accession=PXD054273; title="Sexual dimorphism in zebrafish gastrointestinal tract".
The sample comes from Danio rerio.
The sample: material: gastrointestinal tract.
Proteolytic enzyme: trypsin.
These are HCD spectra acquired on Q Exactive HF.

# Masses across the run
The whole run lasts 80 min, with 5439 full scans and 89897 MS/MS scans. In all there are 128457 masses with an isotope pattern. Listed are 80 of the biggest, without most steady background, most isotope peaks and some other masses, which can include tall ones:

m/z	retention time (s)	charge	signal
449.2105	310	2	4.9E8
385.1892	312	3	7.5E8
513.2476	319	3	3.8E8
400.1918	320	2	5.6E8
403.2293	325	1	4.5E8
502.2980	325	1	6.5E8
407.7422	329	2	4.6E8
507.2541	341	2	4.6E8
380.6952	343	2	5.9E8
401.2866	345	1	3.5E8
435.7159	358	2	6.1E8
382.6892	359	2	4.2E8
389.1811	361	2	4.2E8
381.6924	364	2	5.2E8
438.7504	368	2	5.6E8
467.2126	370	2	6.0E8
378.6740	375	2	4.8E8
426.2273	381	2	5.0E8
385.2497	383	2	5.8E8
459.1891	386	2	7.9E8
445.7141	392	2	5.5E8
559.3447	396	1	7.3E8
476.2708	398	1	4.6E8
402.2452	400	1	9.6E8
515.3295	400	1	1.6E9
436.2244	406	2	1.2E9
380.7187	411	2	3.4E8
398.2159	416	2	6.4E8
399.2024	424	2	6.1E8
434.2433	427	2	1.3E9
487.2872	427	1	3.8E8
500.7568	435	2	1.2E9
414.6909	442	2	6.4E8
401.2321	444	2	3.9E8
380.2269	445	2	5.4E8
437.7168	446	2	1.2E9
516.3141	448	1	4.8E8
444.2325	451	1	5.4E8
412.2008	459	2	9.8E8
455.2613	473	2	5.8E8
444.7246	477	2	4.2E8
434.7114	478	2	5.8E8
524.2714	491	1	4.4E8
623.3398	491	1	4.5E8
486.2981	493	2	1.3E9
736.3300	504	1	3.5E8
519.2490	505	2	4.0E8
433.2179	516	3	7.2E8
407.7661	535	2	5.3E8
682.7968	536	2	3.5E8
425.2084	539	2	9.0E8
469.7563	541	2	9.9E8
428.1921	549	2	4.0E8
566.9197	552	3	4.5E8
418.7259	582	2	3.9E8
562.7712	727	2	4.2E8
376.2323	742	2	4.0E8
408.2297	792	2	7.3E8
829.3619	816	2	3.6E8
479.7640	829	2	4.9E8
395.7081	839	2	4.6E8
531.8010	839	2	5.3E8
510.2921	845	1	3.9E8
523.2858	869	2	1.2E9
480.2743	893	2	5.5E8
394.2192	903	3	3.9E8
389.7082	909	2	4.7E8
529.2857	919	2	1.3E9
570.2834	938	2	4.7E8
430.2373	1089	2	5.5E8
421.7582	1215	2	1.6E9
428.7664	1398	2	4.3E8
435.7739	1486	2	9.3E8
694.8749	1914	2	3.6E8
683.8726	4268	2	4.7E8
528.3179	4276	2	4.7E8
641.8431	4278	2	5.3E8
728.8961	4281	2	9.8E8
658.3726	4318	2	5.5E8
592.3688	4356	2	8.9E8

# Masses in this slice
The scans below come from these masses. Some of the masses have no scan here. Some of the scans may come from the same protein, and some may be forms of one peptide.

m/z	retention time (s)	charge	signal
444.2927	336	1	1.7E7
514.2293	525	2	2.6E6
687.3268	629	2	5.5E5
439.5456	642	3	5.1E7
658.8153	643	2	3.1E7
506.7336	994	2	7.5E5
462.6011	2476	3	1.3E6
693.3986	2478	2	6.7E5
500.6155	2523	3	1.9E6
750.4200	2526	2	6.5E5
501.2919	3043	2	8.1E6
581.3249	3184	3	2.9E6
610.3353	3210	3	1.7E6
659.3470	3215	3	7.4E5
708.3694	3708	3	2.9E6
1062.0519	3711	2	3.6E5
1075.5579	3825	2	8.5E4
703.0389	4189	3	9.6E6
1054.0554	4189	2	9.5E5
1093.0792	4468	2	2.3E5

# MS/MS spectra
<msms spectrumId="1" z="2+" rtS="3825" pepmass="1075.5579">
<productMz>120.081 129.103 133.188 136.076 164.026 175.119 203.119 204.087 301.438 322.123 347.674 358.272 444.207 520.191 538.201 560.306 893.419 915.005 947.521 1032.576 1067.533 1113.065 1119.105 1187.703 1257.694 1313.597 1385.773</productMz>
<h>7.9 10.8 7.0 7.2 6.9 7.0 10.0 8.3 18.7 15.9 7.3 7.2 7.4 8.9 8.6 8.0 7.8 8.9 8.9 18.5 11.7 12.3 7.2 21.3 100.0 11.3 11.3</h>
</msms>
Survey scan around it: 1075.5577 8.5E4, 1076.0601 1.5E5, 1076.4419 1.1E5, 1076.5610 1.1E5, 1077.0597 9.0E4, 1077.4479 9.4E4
Shortlist:
1. (+43.01)-FMSELNKPGAPYVLSLANR, very low
Source protein: Serpin B6 (serpinb14, E7EXC4), if the peptide is right
Peaks accounted for:
* 120.081 = imm(F)
* 136.076 = imm(Y)
* 175.119 = y1
* 322.123 = b2
* 444.207 = internal-SELN
* 520.191 = b4-H2O
* 538.201 = b4
* 560.306 = y5
* 893.419 = b7
* 915.005 = y17²⁺
* 1032.576 = y9
* 1257.694 = y12
* 1385.773 = y13

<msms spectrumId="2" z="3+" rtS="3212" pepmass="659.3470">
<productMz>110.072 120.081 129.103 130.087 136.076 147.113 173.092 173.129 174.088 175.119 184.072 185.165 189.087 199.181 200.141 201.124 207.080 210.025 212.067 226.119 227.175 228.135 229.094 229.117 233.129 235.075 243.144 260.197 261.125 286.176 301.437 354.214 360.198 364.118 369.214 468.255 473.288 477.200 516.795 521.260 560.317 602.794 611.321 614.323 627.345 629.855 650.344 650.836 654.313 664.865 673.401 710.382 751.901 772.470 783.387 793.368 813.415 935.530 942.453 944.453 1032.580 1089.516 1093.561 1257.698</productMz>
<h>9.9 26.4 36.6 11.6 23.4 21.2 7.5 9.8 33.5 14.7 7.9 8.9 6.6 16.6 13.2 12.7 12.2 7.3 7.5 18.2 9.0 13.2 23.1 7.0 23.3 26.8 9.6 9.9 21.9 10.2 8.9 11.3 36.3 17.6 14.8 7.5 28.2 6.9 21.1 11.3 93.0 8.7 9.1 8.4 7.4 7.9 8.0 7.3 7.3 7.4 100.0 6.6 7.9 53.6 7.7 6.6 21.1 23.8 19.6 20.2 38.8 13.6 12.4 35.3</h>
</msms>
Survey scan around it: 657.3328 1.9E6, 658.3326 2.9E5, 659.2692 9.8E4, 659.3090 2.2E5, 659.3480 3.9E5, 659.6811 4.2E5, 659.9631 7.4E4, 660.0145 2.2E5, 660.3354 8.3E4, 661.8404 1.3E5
Shortlist:
1. M(+15.99)SELNKPGAPYVLSLANR, very high
Source protein: Serpin B6 (serpinb14, E7EXC4)
Peaks accounted for:
* 136.076 = imm(Y)
* 173.129 = internal-LS-CO
* 175.119 = y1
* 200.141 = internal-LN-CO
* 201.124 = internal-LS
* 207.080 = a2
* 226.119 = internal-PGA
* 228.135 = internal-LN
* 233.129 = internal-PY-CO
* 235.075 = b2
* 243.144 = internal-NK
* 261.125 = internal-PY
* 354.214 = internal-KPGA
* 360.198 = y3
* 364.118 = b3
* 473.288 = y4
* 477.200 = b4
* 516.795 = y9²⁺
* 521.260 = b10²⁺
* 560.317 = y5
* 602.794 = b11²⁺
* 673.401 = y6
* 772.470 = y7
* 935.530 = y8
* 944.453 = b9
* 1032.580 = y9
* 1257.698 = y12

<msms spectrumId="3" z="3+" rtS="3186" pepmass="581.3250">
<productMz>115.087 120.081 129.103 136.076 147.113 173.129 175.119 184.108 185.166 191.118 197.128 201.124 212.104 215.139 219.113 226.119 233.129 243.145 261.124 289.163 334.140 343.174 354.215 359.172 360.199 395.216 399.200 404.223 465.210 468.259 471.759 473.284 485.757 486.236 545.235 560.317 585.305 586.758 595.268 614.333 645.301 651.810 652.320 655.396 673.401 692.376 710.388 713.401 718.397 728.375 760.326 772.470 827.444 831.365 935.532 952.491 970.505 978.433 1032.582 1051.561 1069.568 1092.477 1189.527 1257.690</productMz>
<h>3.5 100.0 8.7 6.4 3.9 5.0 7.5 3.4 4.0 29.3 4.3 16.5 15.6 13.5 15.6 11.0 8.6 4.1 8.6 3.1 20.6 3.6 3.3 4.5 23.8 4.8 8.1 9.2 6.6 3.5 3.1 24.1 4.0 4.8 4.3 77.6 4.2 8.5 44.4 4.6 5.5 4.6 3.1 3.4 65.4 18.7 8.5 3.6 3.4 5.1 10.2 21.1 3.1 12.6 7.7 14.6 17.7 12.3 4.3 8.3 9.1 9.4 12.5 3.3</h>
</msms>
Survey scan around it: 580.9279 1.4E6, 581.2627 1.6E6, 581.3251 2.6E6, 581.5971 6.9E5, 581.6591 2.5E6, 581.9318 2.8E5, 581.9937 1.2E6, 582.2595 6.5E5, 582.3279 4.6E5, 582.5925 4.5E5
Relative to scan 2, the neutral mass is about 234.07 Da lighter. Recurring here: scan 2's y3, y4, y5, y6, y7, y8, y9 and y12. Shifted by that mass, divided by the ion's charge: scan 2's b9 to 710.388 (b7 here), b10²⁺ to 404.223 (b8²⁺ here), b11²⁺ to 485.757 (b9²⁺ here).
Shortlist:
1. ELNKPGAPYVLSLANR, very high
Source protein: Serpin B6 (serpinb14, E7EXC4)
Peaks accounted for:
* 136.076 = imm(Y)
* 173.129 = internal-LS-CO
* 175.119 = y1
* 201.124 = internal-LS
* 215.139 = a2
* 226.119 = internal-PGA
* 233.129 = internal-PY-CO
* 243.145 = internal-NK
* 261.124 = internal-PY
* 289.163 = y2
* 343.174 = y3-NH3
* 354.215 = internal-KPGA
* 360.199 = y3
* 395.216 = b8-H2O²⁺
* 404.223 = b8²⁺
* 473.284 = y4
* 485.757 = b9²⁺
* 486.236 = internal-PGAPY
* 560.317 = y5
* 585.305 = internal-PGAPYV
* 655.396 = y6-H2O
* 673.401 = y6
* 692.376 = b7-H2O
* 710.388 = b7
* 718.397 = b14-H2O²⁺
* 772.470 = y7
* 935.532 = y8
* 952.491 = b9-H2O
* 970.505 = b9
* 1032.582 = y9
* 1051.561 = b10-H2O
* 1069.568 = b10
* 1257.690 = y12

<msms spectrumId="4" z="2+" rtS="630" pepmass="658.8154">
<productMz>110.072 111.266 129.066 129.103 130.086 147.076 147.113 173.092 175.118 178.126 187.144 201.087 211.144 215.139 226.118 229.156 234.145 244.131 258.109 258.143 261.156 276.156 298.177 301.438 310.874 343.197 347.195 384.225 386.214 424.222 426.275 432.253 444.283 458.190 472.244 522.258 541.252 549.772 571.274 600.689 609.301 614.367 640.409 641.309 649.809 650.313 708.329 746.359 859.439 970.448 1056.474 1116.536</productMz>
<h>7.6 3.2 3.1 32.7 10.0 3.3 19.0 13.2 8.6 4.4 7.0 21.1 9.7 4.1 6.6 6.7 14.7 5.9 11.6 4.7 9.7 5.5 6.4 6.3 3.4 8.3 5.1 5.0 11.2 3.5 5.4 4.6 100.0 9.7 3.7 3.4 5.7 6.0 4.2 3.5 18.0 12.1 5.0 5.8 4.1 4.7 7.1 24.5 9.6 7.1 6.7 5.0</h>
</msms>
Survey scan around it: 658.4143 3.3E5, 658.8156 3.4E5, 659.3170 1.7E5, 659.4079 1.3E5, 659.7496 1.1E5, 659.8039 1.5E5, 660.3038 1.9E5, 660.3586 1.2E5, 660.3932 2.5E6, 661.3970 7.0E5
Shortlist:
1. AEEQIHSNFNK, very high
Source protein: Serpin B6 (serpinb14, E7EXC4)
Peaks accounted for:
* 110.072 = imm(H)
* 129.103 = y1-H2O
* 130.086 = y1-NH3
* 147.113 = y1
* 173.092 = a2
* 201.087 = b2
* 244.131 = y2-NH3
* 261.156 = y2
* 458.190 = b4
* 549.772 = y9-H2O²⁺
* 571.274 = b5
* 609.301 = y5
* 649.809 = prec-H2O²⁺
* 650.313 = prec-H2O²⁺ 13C
* 708.329 = b6
* 746.359 = y6
* 859.439 = y7
* 1056.474 = b9
* 1116.536 = y9

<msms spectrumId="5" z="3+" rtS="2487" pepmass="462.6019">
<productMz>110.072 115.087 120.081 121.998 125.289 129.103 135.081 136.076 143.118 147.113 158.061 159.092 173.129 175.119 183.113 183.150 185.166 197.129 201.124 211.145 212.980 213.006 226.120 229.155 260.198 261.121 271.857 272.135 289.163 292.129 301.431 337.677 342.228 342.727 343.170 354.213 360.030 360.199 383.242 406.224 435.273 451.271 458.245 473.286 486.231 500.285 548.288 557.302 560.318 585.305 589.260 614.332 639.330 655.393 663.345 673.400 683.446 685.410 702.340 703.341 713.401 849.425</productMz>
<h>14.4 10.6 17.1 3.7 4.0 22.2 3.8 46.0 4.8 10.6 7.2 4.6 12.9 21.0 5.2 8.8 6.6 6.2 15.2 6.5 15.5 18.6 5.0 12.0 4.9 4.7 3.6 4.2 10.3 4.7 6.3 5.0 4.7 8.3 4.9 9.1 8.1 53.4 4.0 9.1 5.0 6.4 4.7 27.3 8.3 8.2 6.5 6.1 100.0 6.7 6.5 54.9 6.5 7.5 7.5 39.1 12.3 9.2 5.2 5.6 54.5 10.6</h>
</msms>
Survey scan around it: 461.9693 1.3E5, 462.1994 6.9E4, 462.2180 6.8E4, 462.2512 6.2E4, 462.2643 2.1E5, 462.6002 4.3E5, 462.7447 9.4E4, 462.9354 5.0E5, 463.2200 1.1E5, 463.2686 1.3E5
Compared with scan 3, this peptide measures about 356.17 Da lighter. The peaks in common include that scan's y1, y2, y3, y4, y5 and y6. Shifted by that mass: that scan's b7 to 354.213 (b4 here), b9 to 614.332 (b6 here), b10 to 713.401 (b7 here).
Shortlist:
1. KPGAPYVLSLANR, very high
Source protein: Serpin B6 (serpinb14, E7EXC4)
Peaks accounted for:
* 136.076 = imm(Y)
* 173.129 = internal-LS-CO
* 175.119 = y1
* 183.113 = internal-LS-H2O
* 201.124 = internal-LS
* 226.120 = internal-PGA
* 272.135 = y2-NH3
* 289.163 = y2
* 343.170 = y3-NH3
* 354.213 = b4
* 360.199 = y3
* 451.271 = b5
* 473.286 = y4
* 560.318 = y5
* 585.305 = internal-PGAPYV
* 614.332 = b6
* 655.393 = y6-H2O
* 673.400 = y6
* 685.410 = a7
* 713.401 = b7

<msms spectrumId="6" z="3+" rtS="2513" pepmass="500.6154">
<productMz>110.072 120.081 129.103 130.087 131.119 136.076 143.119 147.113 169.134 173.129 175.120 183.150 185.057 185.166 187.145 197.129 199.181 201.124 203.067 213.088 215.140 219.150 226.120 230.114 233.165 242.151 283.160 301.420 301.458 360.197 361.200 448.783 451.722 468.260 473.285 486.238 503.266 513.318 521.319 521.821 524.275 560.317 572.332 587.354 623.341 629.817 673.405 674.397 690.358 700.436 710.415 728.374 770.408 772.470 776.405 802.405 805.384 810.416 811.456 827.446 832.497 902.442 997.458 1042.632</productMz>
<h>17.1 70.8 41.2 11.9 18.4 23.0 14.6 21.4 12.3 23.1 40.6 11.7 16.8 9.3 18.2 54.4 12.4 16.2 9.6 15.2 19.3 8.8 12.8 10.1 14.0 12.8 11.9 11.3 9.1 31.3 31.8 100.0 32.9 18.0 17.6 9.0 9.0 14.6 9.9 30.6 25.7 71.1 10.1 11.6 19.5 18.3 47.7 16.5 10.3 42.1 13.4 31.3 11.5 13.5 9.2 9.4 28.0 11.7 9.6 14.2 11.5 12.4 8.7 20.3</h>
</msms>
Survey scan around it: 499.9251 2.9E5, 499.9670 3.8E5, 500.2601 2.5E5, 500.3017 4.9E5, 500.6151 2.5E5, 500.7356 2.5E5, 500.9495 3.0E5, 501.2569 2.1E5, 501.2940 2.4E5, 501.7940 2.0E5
Relative to scan 5, this peptide measures about 114.04 Da heavier. Shared peaks include that scan's y1, y3, y4, y5 and y6. Shifted by that mass: scan 5's b4 to 468.260 (b5 here), b6 to 728.374 (b7 here), b7 to 827.446 (b8 here).
Shortlist:
1. NKPGAPYVLSLANR, very high
Source protein: Serpin B6 (serpinb14, E7EXC4)
Peaks accounted for:
* 136.076 = imm(Y)
* 175.120 = y1
* 226.120 = b2-NH3
* 283.160 = b6²⁺
* 360.197 = y3
* 468.260 = b5
* 473.285 = y4
* 486.238 = internal-PGAPY
* 560.317 = y5
* 673.405 = y6
* 728.374 = b7
* 772.470 = y7
* 810.416 = b8-NH3
* 827.446 = b8

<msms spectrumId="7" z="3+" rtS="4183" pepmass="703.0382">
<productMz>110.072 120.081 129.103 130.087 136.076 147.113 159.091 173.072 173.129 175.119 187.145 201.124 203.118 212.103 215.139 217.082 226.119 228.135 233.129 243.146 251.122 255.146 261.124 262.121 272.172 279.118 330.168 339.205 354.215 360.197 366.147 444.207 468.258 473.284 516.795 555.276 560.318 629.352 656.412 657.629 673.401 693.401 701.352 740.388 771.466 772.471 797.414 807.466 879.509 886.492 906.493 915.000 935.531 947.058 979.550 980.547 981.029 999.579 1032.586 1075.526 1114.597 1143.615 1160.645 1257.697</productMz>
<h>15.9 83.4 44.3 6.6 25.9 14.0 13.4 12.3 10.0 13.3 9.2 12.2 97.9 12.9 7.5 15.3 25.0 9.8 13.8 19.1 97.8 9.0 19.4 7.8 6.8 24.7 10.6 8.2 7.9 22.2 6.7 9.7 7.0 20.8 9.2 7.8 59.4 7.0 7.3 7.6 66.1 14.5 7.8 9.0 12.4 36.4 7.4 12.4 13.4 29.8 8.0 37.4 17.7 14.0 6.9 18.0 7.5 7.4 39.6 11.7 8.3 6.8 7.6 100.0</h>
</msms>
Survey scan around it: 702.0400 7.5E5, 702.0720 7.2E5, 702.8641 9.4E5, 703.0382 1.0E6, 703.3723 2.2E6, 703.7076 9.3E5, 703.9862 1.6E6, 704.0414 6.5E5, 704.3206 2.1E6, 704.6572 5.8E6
Relative to scan 3, this peptide measures about 365.14 Da heavier. The peaks in common include scan 3's y3, y4, y5, y6, y7, y8, y9 and y12. Shifted by that mass: that scan's b7 to 1075.526 (b10 here).
Shortlist:
1. FMSELNKPGAPYVLSLANR, very high
Source protein: Serpin B6 (serpinb14, E7EXC4)
Peaks accounted for:
* 120.081 = imm(F)
* 136.076 = imm(Y)
* 173.129 = internal-LS-CO
* 175.119 = y1
* 201.124 = internal-LS
* 217.082 = internal-SE
* 226.119 = internal-PGA
* 228.135 = internal-LN
* 233.129 = internal-PY-CO
* 243.146 = internal-NK
* 251.122 = a2
* 261.124 = internal-PY
* 279.118 = b2
* 330.168 = internal-SEL
* 354.215 = internal-KPGA
* 360.197 = y3
* 366.147 = b3
* 444.207 = internal-SELN
* 473.284 = y4
* 516.795 = y9²⁺
* 560.318 = y5
* 629.352 = y12²⁺
* 673.401 = y6
* 693.401 = y13²⁺
* 772.471 = y7
* 906.493 = y17-NH3²⁺
* 915.000 = y17²⁺
* 935.531 = y8
* 1032.586 = y9
* 1075.526 = b10
* 1143.615 = y11-NH3
* 1160.645 = y11
* 1257.697 = y12

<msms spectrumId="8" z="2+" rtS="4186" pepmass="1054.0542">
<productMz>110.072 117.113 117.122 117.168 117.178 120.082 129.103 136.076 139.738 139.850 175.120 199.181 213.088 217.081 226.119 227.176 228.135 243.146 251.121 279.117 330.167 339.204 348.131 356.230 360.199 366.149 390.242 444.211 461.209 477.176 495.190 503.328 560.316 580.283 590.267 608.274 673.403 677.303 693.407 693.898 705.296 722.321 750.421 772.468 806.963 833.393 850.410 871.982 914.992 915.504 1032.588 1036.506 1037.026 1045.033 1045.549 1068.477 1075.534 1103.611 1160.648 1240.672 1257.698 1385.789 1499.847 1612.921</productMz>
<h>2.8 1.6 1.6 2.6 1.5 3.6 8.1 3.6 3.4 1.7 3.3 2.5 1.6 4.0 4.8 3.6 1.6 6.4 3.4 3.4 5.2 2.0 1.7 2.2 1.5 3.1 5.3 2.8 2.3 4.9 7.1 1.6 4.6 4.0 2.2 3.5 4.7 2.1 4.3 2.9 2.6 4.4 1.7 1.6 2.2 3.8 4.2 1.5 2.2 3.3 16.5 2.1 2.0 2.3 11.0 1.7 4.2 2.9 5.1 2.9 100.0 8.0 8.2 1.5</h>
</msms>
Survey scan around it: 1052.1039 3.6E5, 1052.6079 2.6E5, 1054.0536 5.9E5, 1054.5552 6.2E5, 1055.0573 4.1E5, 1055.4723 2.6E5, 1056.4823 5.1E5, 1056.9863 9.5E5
Same neutral mass as scan 7, in a different charge state and at about the same time. The peaks in common include that scan's y5, y6, y7, y9, y11, y12, y13²⁺ and y17²⁺.
Shortlist:
1. FMSELNKPGAPYVLSLANR, very high
Source protein: Serpin B6 (serpinb14, E7EXC4)
Peaks accounted for:
* 120.082 = imm(F)
* 136.076 = imm(Y)
* 175.120 = y1
* 217.081 = internal-SE
* 226.119 = internal-PGA
* 228.135 = internal-LN
* 243.146 = internal-NK
* 251.121 = a2
* 279.117 = b2
* 330.167 = internal-SEL
* 348.131 = b3-H2O
* 356.230 = internal-LNK
* 360.199 = y3
* 366.149 = b3
* 444.211 = internal-SELN
* 461.209 = internal-MSEL
* 477.176 = b4-H2O
* 495.190 = b4
* 560.316 = y5
* 580.283 = a5
* 590.267 = b5-H2O
* 608.274 = b5
* 673.403 = y6
* 693.407 = y13²⁺
* 705.296 = b6-NH3
* 722.321 = b6
* 750.421 = y14²⁺
* 772.468 = y7
* 806.963 = y15²⁺
* 833.393 = b7-NH3
* 850.410 = b7
* 914.992 = y17²⁺
* 1032.588 = y9
* 1045.033 = prec-H2O²⁺
* 1045.549 = prec-NH3²⁺
* 1075.534 = b10
* 1103.611 = y10
* 1160.648 = y11
* 1240.672 = y12-NH3
* 1257.698 = y12
* 1385.789 = y13
* 1499.847 = y14
* 1612.921 = y15

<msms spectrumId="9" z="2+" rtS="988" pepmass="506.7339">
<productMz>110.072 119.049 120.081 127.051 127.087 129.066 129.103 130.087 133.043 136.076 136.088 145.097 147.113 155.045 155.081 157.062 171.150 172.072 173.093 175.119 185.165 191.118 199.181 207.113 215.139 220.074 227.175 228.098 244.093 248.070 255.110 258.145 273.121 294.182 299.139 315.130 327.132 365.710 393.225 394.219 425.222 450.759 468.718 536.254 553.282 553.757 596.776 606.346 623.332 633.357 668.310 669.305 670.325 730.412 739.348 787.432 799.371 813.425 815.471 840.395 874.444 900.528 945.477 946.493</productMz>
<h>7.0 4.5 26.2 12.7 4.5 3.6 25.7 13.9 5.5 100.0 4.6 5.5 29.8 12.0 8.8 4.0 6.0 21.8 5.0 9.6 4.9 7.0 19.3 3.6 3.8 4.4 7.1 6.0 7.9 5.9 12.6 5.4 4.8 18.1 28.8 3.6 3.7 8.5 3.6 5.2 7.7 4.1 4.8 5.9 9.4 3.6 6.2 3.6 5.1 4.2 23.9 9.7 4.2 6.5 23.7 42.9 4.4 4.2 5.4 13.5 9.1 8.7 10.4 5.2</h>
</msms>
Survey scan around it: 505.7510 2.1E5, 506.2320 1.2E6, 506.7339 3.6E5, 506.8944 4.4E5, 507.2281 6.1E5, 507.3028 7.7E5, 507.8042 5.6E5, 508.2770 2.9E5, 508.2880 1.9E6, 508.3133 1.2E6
Shortlist:
1. GNTADQMFK selected as M+1, very high
Source protein: Serpin B6 (serpinb14, E7EXC4)
Peaks accounted for:
* 120.081 = imm(F)
* 129.103 = y1-H2O
* 130.087 = y1-NH3
* 147.113 = y1
* 155.045 = b2-NH3
* 172.072 = b2
* 255.110 = b3-H2O
* 273.121 = b3
* 294.182 = y2
* 315.130 = internal-ADQ
* 327.132 = b4-NH3
* 425.222 = y3
* 468.718 = y8-H2O²⁺
* 536.254 = y4-NH3
* 553.282 = y4
* 668.310 = y5
* 739.348 = y6
* 840.395 = y7

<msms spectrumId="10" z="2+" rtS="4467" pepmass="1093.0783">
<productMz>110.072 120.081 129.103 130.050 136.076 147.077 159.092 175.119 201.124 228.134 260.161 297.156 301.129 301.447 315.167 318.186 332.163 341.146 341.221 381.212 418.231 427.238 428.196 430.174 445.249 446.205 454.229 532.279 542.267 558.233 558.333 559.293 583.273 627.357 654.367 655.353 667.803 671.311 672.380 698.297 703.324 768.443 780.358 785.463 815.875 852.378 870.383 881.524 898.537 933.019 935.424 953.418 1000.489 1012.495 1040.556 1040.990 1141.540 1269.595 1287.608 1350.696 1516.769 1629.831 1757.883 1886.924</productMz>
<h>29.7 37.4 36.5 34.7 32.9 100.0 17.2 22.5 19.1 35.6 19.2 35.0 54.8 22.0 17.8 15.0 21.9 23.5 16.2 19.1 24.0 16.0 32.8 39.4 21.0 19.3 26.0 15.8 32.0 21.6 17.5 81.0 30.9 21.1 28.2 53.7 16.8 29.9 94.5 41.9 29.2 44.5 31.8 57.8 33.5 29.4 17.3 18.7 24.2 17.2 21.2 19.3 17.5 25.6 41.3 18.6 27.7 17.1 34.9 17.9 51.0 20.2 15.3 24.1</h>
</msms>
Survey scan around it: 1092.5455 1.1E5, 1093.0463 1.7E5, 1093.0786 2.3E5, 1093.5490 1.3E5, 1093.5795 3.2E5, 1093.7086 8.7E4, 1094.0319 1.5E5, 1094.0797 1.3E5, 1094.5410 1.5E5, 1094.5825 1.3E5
Shortlist:
1. NLSMLIILPDQIEDATTGLQ, very high
Source protein: a variant or close relative of Serpin B6 (serpinb14, E7EXC4)
Peaks accounted for:
* 130.050 = y1-NH3
* 147.077 = y1
* 201.124 = internal-LS
* 228.134 = b2
* 260.161 = y2
* 297.156 = b3-H2O
* 315.167 = b3
* 332.163 = internal-LSM
* 341.146 = internal-PDQ
* 418.231 = y4
* 428.196 = b4-H2O
* 445.249 = internal-LSML
* 446.205 = b4
* 454.229 = internal-LPDQ
* 542.267 = b5-NH3
* 559.293 = b5
* 583.273 = internal-PDQIE
* 654.367 = b6-H2O
* 655.353 = b6-NH3
* 672.380 = b6
* 698.297 = internal-PDQIED
* 768.443 = b7-NH3
* 785.463 = b7
* 881.524 = b8-NH3
* 898.537 = b8
* 1269.595 = y12-H2O
* 1287.608 = y12

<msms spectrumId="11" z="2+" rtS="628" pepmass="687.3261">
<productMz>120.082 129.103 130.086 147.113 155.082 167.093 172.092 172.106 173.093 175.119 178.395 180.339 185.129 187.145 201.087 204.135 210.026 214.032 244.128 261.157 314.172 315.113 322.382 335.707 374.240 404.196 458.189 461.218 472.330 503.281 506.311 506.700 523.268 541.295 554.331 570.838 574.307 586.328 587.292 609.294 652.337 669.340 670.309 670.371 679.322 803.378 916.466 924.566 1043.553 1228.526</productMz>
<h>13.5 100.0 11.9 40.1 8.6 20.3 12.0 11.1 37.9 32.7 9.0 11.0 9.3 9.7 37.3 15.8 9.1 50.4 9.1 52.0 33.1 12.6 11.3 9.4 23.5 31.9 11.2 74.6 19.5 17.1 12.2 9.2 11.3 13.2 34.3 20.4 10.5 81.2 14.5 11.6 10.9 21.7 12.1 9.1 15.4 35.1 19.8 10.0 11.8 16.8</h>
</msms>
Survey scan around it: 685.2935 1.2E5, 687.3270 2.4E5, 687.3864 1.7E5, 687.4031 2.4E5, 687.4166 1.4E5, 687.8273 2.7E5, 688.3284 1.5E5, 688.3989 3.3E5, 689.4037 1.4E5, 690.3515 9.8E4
Against scan 4, this peptide measures about 57.02 Da heavier. The peaks in common include that scan's b2, b4, y1, y2 and y5. Moved by the same mass: scan 4's y6 to 803.378, y7 to 916.466.
Shortlist:
1. AEEQIH(+57.02)SNFNK, high
Source protein: Serpin B6 (serpinb14, E7EXC4)
Peaks accounted for:
* 120.082 = imm(F)
* 129.103 = y1-H2O
* 130.086 = y1-NH3
* 147.113 = y1
* 173.093 = a2
* 201.087 = b2
* 244.128 = y2-NH3
* 261.157 = y2
* 458.189 = b4
* 587.292 = y9²⁺
* 609.294 = y5
* 803.378 = y6
* 916.466 = y7

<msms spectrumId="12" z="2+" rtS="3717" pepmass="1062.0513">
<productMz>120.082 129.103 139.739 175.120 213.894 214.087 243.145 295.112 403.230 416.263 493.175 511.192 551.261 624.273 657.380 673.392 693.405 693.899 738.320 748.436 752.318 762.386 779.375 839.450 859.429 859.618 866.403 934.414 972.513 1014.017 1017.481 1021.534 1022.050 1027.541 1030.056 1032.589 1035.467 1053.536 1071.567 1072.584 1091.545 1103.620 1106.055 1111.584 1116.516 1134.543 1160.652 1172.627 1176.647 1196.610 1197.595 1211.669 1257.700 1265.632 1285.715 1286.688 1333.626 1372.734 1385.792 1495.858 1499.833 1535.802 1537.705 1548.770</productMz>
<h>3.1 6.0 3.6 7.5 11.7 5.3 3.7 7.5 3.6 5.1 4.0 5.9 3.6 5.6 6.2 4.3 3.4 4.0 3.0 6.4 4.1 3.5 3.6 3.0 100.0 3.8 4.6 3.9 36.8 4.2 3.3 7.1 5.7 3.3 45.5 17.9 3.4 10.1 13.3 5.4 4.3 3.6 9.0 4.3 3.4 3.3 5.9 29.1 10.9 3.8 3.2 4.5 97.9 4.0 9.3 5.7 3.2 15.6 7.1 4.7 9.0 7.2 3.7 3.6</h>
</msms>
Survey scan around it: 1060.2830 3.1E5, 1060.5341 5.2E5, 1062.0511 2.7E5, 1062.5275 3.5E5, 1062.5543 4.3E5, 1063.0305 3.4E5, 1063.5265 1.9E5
Relative to scan 8, the neutral mass is about 15.99 Da heavier. The peaks in common include scan 8's y6, y9, y10, y11, y12, y13, y13²⁺ and y14. Shifted by that mass: scan 8's b2 to 295.112, b4 to 511.192, b5 to 624.273, b6 to 738.320, b7 to 866.403.
Shortlist:
1. FM(+15.99)SELNKPGAPYVLSLANR, very high
Source protein: Serpin B6 (serpinb14, E7EXC4)
Peaks accounted for:
* 120.082 = imm(F)
* 175.120 = y1
* 295.112 = b2
* 493.175 = b4-H2O
* 511.192 = b4
* 624.273 = b5
* 673.392 = y6
* 693.405 = y13²⁺
* 738.320 = b6
* 866.403 = b7
* 1030.056 = prec-CH4SO²⁺
* 1032.589 = y9
* 1053.536 = prec-NH3²⁺
* 1103.620 = y10
* 1160.652 = y11
* 1257.700 = y12
* 1333.626 = b12-H2O
* 1385.792 = y13
* 1499.833 = y14

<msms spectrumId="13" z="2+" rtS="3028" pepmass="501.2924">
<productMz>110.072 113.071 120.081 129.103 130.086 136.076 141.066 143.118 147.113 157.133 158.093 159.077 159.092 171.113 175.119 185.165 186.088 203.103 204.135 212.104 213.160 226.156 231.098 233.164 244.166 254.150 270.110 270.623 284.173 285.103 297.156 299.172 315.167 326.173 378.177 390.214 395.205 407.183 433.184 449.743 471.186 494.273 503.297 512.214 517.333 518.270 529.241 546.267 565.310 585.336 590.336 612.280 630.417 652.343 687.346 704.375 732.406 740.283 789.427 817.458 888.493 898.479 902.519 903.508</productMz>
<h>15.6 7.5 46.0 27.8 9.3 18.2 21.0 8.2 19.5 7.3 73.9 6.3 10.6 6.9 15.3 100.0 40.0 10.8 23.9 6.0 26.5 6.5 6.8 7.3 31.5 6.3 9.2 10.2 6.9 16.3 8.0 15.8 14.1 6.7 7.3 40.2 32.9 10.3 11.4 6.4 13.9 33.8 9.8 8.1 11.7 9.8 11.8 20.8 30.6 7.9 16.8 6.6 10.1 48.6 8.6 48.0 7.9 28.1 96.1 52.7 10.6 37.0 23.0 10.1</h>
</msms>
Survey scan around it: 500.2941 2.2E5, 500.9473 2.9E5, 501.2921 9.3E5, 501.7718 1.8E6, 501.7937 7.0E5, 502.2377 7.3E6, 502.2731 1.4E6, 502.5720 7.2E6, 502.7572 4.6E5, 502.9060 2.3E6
Shortlist:
1. VLGFNNLPK, very high
Source protein: Serpin B6 (serpinb14, E7EXC4)
Peaks accounted for:
* 120.081 = imm(F)
* 129.103 = y1-H2O
* 130.086 = y1-NH3
* 147.113 = y1
* 185.165 = a2
* 213.160 = b2
* 226.156 = y2-H2O
* 244.166 = y2
* 433.184 = internal-GFNN
* 585.336 = y5
* 732.406 = y6
* 789.427 = y7
* 902.519 = y8
Looks chimeric with: HM(+15.99)WPGDLSAVYGR, 3+, precursor 502.24. Ions: y1 175.119, b2 285.103, y3 395.205, b3 471.186, y4 494.273, y5 565.310, y6 652.343, b6 740.283

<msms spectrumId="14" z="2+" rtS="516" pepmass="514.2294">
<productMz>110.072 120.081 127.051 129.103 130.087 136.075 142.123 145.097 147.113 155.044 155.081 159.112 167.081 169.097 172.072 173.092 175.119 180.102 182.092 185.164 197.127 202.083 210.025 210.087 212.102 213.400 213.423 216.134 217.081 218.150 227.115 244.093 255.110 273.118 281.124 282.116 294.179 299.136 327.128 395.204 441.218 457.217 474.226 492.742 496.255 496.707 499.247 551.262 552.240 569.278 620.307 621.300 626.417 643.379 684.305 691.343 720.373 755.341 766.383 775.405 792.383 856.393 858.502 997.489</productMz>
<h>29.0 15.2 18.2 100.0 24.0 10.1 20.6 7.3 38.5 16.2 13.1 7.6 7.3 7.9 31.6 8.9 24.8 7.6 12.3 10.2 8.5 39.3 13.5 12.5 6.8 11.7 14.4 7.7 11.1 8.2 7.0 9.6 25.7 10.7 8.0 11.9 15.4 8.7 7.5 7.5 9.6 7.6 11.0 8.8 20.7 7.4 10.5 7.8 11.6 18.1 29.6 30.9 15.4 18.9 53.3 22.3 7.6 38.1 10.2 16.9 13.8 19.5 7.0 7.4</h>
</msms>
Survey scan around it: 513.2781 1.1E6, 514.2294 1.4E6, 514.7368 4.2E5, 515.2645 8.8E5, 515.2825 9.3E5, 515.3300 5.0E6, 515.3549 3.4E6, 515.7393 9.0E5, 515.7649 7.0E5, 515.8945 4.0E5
Shortlist:
1. GNTADQM(+15.99)FK, very high
Source protein: Serpin B6 (serpinb14, E7EXC4)
Peaks accounted for:
* 120.081 = imm(F)
* 129.103 = y1-H2O
* 130.087 = y1-NH3
* 147.113 = y1
* 155.044 = b2-NH3
* 172.072 = b2
* 255.110 = b3-H2O
* 273.118 = b3
* 294.179 = y2
* 327.128 = b4-NH3
* 441.218 = y3
* 551.262 = y4-H2O
* 569.278 = y4
* 620.307 = y5-CH4SO
* 684.305 = y5
* 691.343 = y6-CH4SO
* 755.341 = y6
* 856.393 = y7

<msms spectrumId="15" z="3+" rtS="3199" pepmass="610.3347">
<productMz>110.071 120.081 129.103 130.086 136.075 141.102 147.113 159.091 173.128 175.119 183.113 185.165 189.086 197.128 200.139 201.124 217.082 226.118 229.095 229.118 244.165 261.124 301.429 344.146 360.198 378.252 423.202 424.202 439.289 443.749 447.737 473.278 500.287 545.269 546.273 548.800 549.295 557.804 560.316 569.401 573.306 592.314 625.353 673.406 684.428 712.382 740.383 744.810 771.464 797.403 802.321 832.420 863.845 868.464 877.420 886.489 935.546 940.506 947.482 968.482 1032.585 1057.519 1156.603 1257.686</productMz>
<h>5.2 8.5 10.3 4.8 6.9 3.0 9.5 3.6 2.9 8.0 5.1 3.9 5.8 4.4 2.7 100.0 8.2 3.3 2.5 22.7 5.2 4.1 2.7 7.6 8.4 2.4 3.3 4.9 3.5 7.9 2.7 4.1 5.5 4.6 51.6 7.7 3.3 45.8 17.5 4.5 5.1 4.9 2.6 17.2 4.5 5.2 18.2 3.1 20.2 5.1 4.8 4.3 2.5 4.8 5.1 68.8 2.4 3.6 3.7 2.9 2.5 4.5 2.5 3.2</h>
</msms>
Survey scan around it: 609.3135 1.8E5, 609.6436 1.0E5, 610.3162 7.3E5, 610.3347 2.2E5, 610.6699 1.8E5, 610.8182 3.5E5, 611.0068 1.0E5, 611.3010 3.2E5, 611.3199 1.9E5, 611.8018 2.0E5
Against scan 3, this peptide measures about 87.03 Da heavier. Shared peaks include that scan's y1, y3, y4, y5, y6, y8, y9 and y12. Shifted by that mass, divided by the ion's charge: that scan's b7 to 797.403 (b8 here), b8²⁺ to 447.737 (b9²⁺ here), b9 to 1057.519 (b10 here), b10 to 1156.603 (b11 here).
Shortlist:
1. SELNKPGAPYVLSLANR, very high
Source protein: Serpin B6 (serpinb14, E7EXC4)
Peaks accounted for:
* 136.075 = imm(Y)
* 175.119 = y1
* 189.086 = a2
* 217.082 = b2
* 360.198 = y3
* 447.737 = b9²⁺
* 473.278 = y4
* 560.316 = y5
* 673.406 = y6
* 797.403 = b8
* 935.546 = y8
* 1032.585 = y9
* 1057.519 = b10
* 1156.603 = b11
* 1257.686 = y12

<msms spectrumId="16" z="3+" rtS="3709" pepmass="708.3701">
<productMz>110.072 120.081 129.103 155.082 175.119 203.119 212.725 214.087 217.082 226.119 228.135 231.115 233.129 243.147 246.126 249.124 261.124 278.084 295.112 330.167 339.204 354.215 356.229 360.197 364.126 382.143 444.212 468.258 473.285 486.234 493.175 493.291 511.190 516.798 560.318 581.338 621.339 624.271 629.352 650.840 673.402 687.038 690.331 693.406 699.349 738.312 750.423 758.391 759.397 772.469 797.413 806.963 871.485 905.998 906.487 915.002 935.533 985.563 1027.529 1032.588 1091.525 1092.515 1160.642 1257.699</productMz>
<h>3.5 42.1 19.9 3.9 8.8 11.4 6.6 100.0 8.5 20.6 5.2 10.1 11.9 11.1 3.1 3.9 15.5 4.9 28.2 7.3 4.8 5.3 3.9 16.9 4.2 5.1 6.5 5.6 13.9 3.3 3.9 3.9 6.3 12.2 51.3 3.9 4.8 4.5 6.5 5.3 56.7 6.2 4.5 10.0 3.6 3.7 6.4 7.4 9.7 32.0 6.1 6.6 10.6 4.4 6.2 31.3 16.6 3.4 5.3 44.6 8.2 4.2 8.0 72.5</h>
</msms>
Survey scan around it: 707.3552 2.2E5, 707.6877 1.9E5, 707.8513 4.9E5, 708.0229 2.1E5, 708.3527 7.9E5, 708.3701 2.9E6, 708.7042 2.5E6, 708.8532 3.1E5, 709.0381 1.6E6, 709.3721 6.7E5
The same neutral mass as scan 12, in a different charge state and at about the same time. The peaks in common include that scan's b5, b6, y1, y6, y9, y11, y12 and y13²⁺.
Shortlist:
1. FM(+15.99)SELNKPGAPYVLSLANR, very high
Source protein: Serpin B6 (serpinb14, E7EXC4)
Peaks accounted for:
* 120.081 = imm(F)
* 155.082 = internal-PG
* 175.119 = y1
* 217.082 = internal-SE
* 226.119 = internal-PGA
* 228.135 = internal-LN
* 231.115 = b2-CH4SO
* 233.129 = internal-PY-CO
* 243.147 = internal-NK
* 261.124 = internal-PY
* 295.112 = b2
* 330.167 = internal-SEL
* 354.215 = internal-KPGA
* 356.229 = internal-LNK
* 360.197 = y3
* 382.143 = b3
* 444.212 = internal-SELN
* 473.285 = y4
* 486.234 = internal-PGAPY
* 493.175 = b4-H2O
* 511.190 = b4
* 516.798 = y9²⁺
* 560.318 = y5
* 624.271 = b5
* 629.352 = y12²⁺
* 673.402 = y6
* 687.038 = prec-CH4SO³⁺
* 693.406 = y13²⁺
* 738.312 = b6
* 750.423 = y14²⁺
* 772.469 = y7
* 806.963 = y15²⁺
* 871.485 = y16²⁺
* 905.998 = y17-H2O²⁺
* 906.487 = y17-NH3²⁺
* 915.002 = y17²⁺
* 935.533 = y8
* 1027.529 = b10-CH4SO
* 1032.588 = y9
* 1091.525 = b10
* 1160.642 = y11
* 1257.699 = y12

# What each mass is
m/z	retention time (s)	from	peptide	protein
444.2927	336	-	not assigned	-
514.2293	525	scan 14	GNTADQM(+15.99)FK	serpinb14
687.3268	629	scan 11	AEEQIH(+57.02)SNFNK	serpinb14
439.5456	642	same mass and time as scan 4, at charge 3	AEEQIHSNFNK	serpinb14
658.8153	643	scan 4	AEEQIHSNFNK	serpinb14
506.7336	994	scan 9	GNTADQMFK selected as M+1	serpinb14
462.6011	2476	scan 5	KPGAPYVLSLANR	serpinb14
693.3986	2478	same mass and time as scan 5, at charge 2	KPGAPYVLSLANR	serpinb14
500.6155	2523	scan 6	NKPGAPYVLSLANR	serpinb14
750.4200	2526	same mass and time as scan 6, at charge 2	NKPGAPYVLSLANR	serpinb14
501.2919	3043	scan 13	VLGFNNLPK	serpinb14
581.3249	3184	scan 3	ELNKPGAPYVLSLANR	serpinb14
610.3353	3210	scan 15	SELNKPGAPYVLSLANR	serpinb14
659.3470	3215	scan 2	M(+15.99)SELNKPGAPYVLSLANR	serpinb14
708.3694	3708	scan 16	FM(+15.99)SELNKPGAPYVLSLANR	serpinb14
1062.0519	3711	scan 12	FM(+15.99)SELNKPGAPYVLSLANR	serpinb14
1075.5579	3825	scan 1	(+43.01)-FMSELNKPGAPYVLSLANR (only a guess)	serpinb14, if the peptide is right
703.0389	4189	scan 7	FMSELNKPGAPYVLSLANR	serpinb14
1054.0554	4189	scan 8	FMSELNKPGAPYVLSLANR	serpinb14
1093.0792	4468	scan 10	NLSMLIILPDQIEDATTGLQ	a variant or close relative of serpinb14

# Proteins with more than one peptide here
- Scans 2, 3, 4, 5, 6, 7, 8, 9, 10, 11, 12, 13, 14, 15 and 16: 10 peptides of Serpin B6 (serpinb14, E7EXC4) or of its close relatives. Scan 1 may belong here too.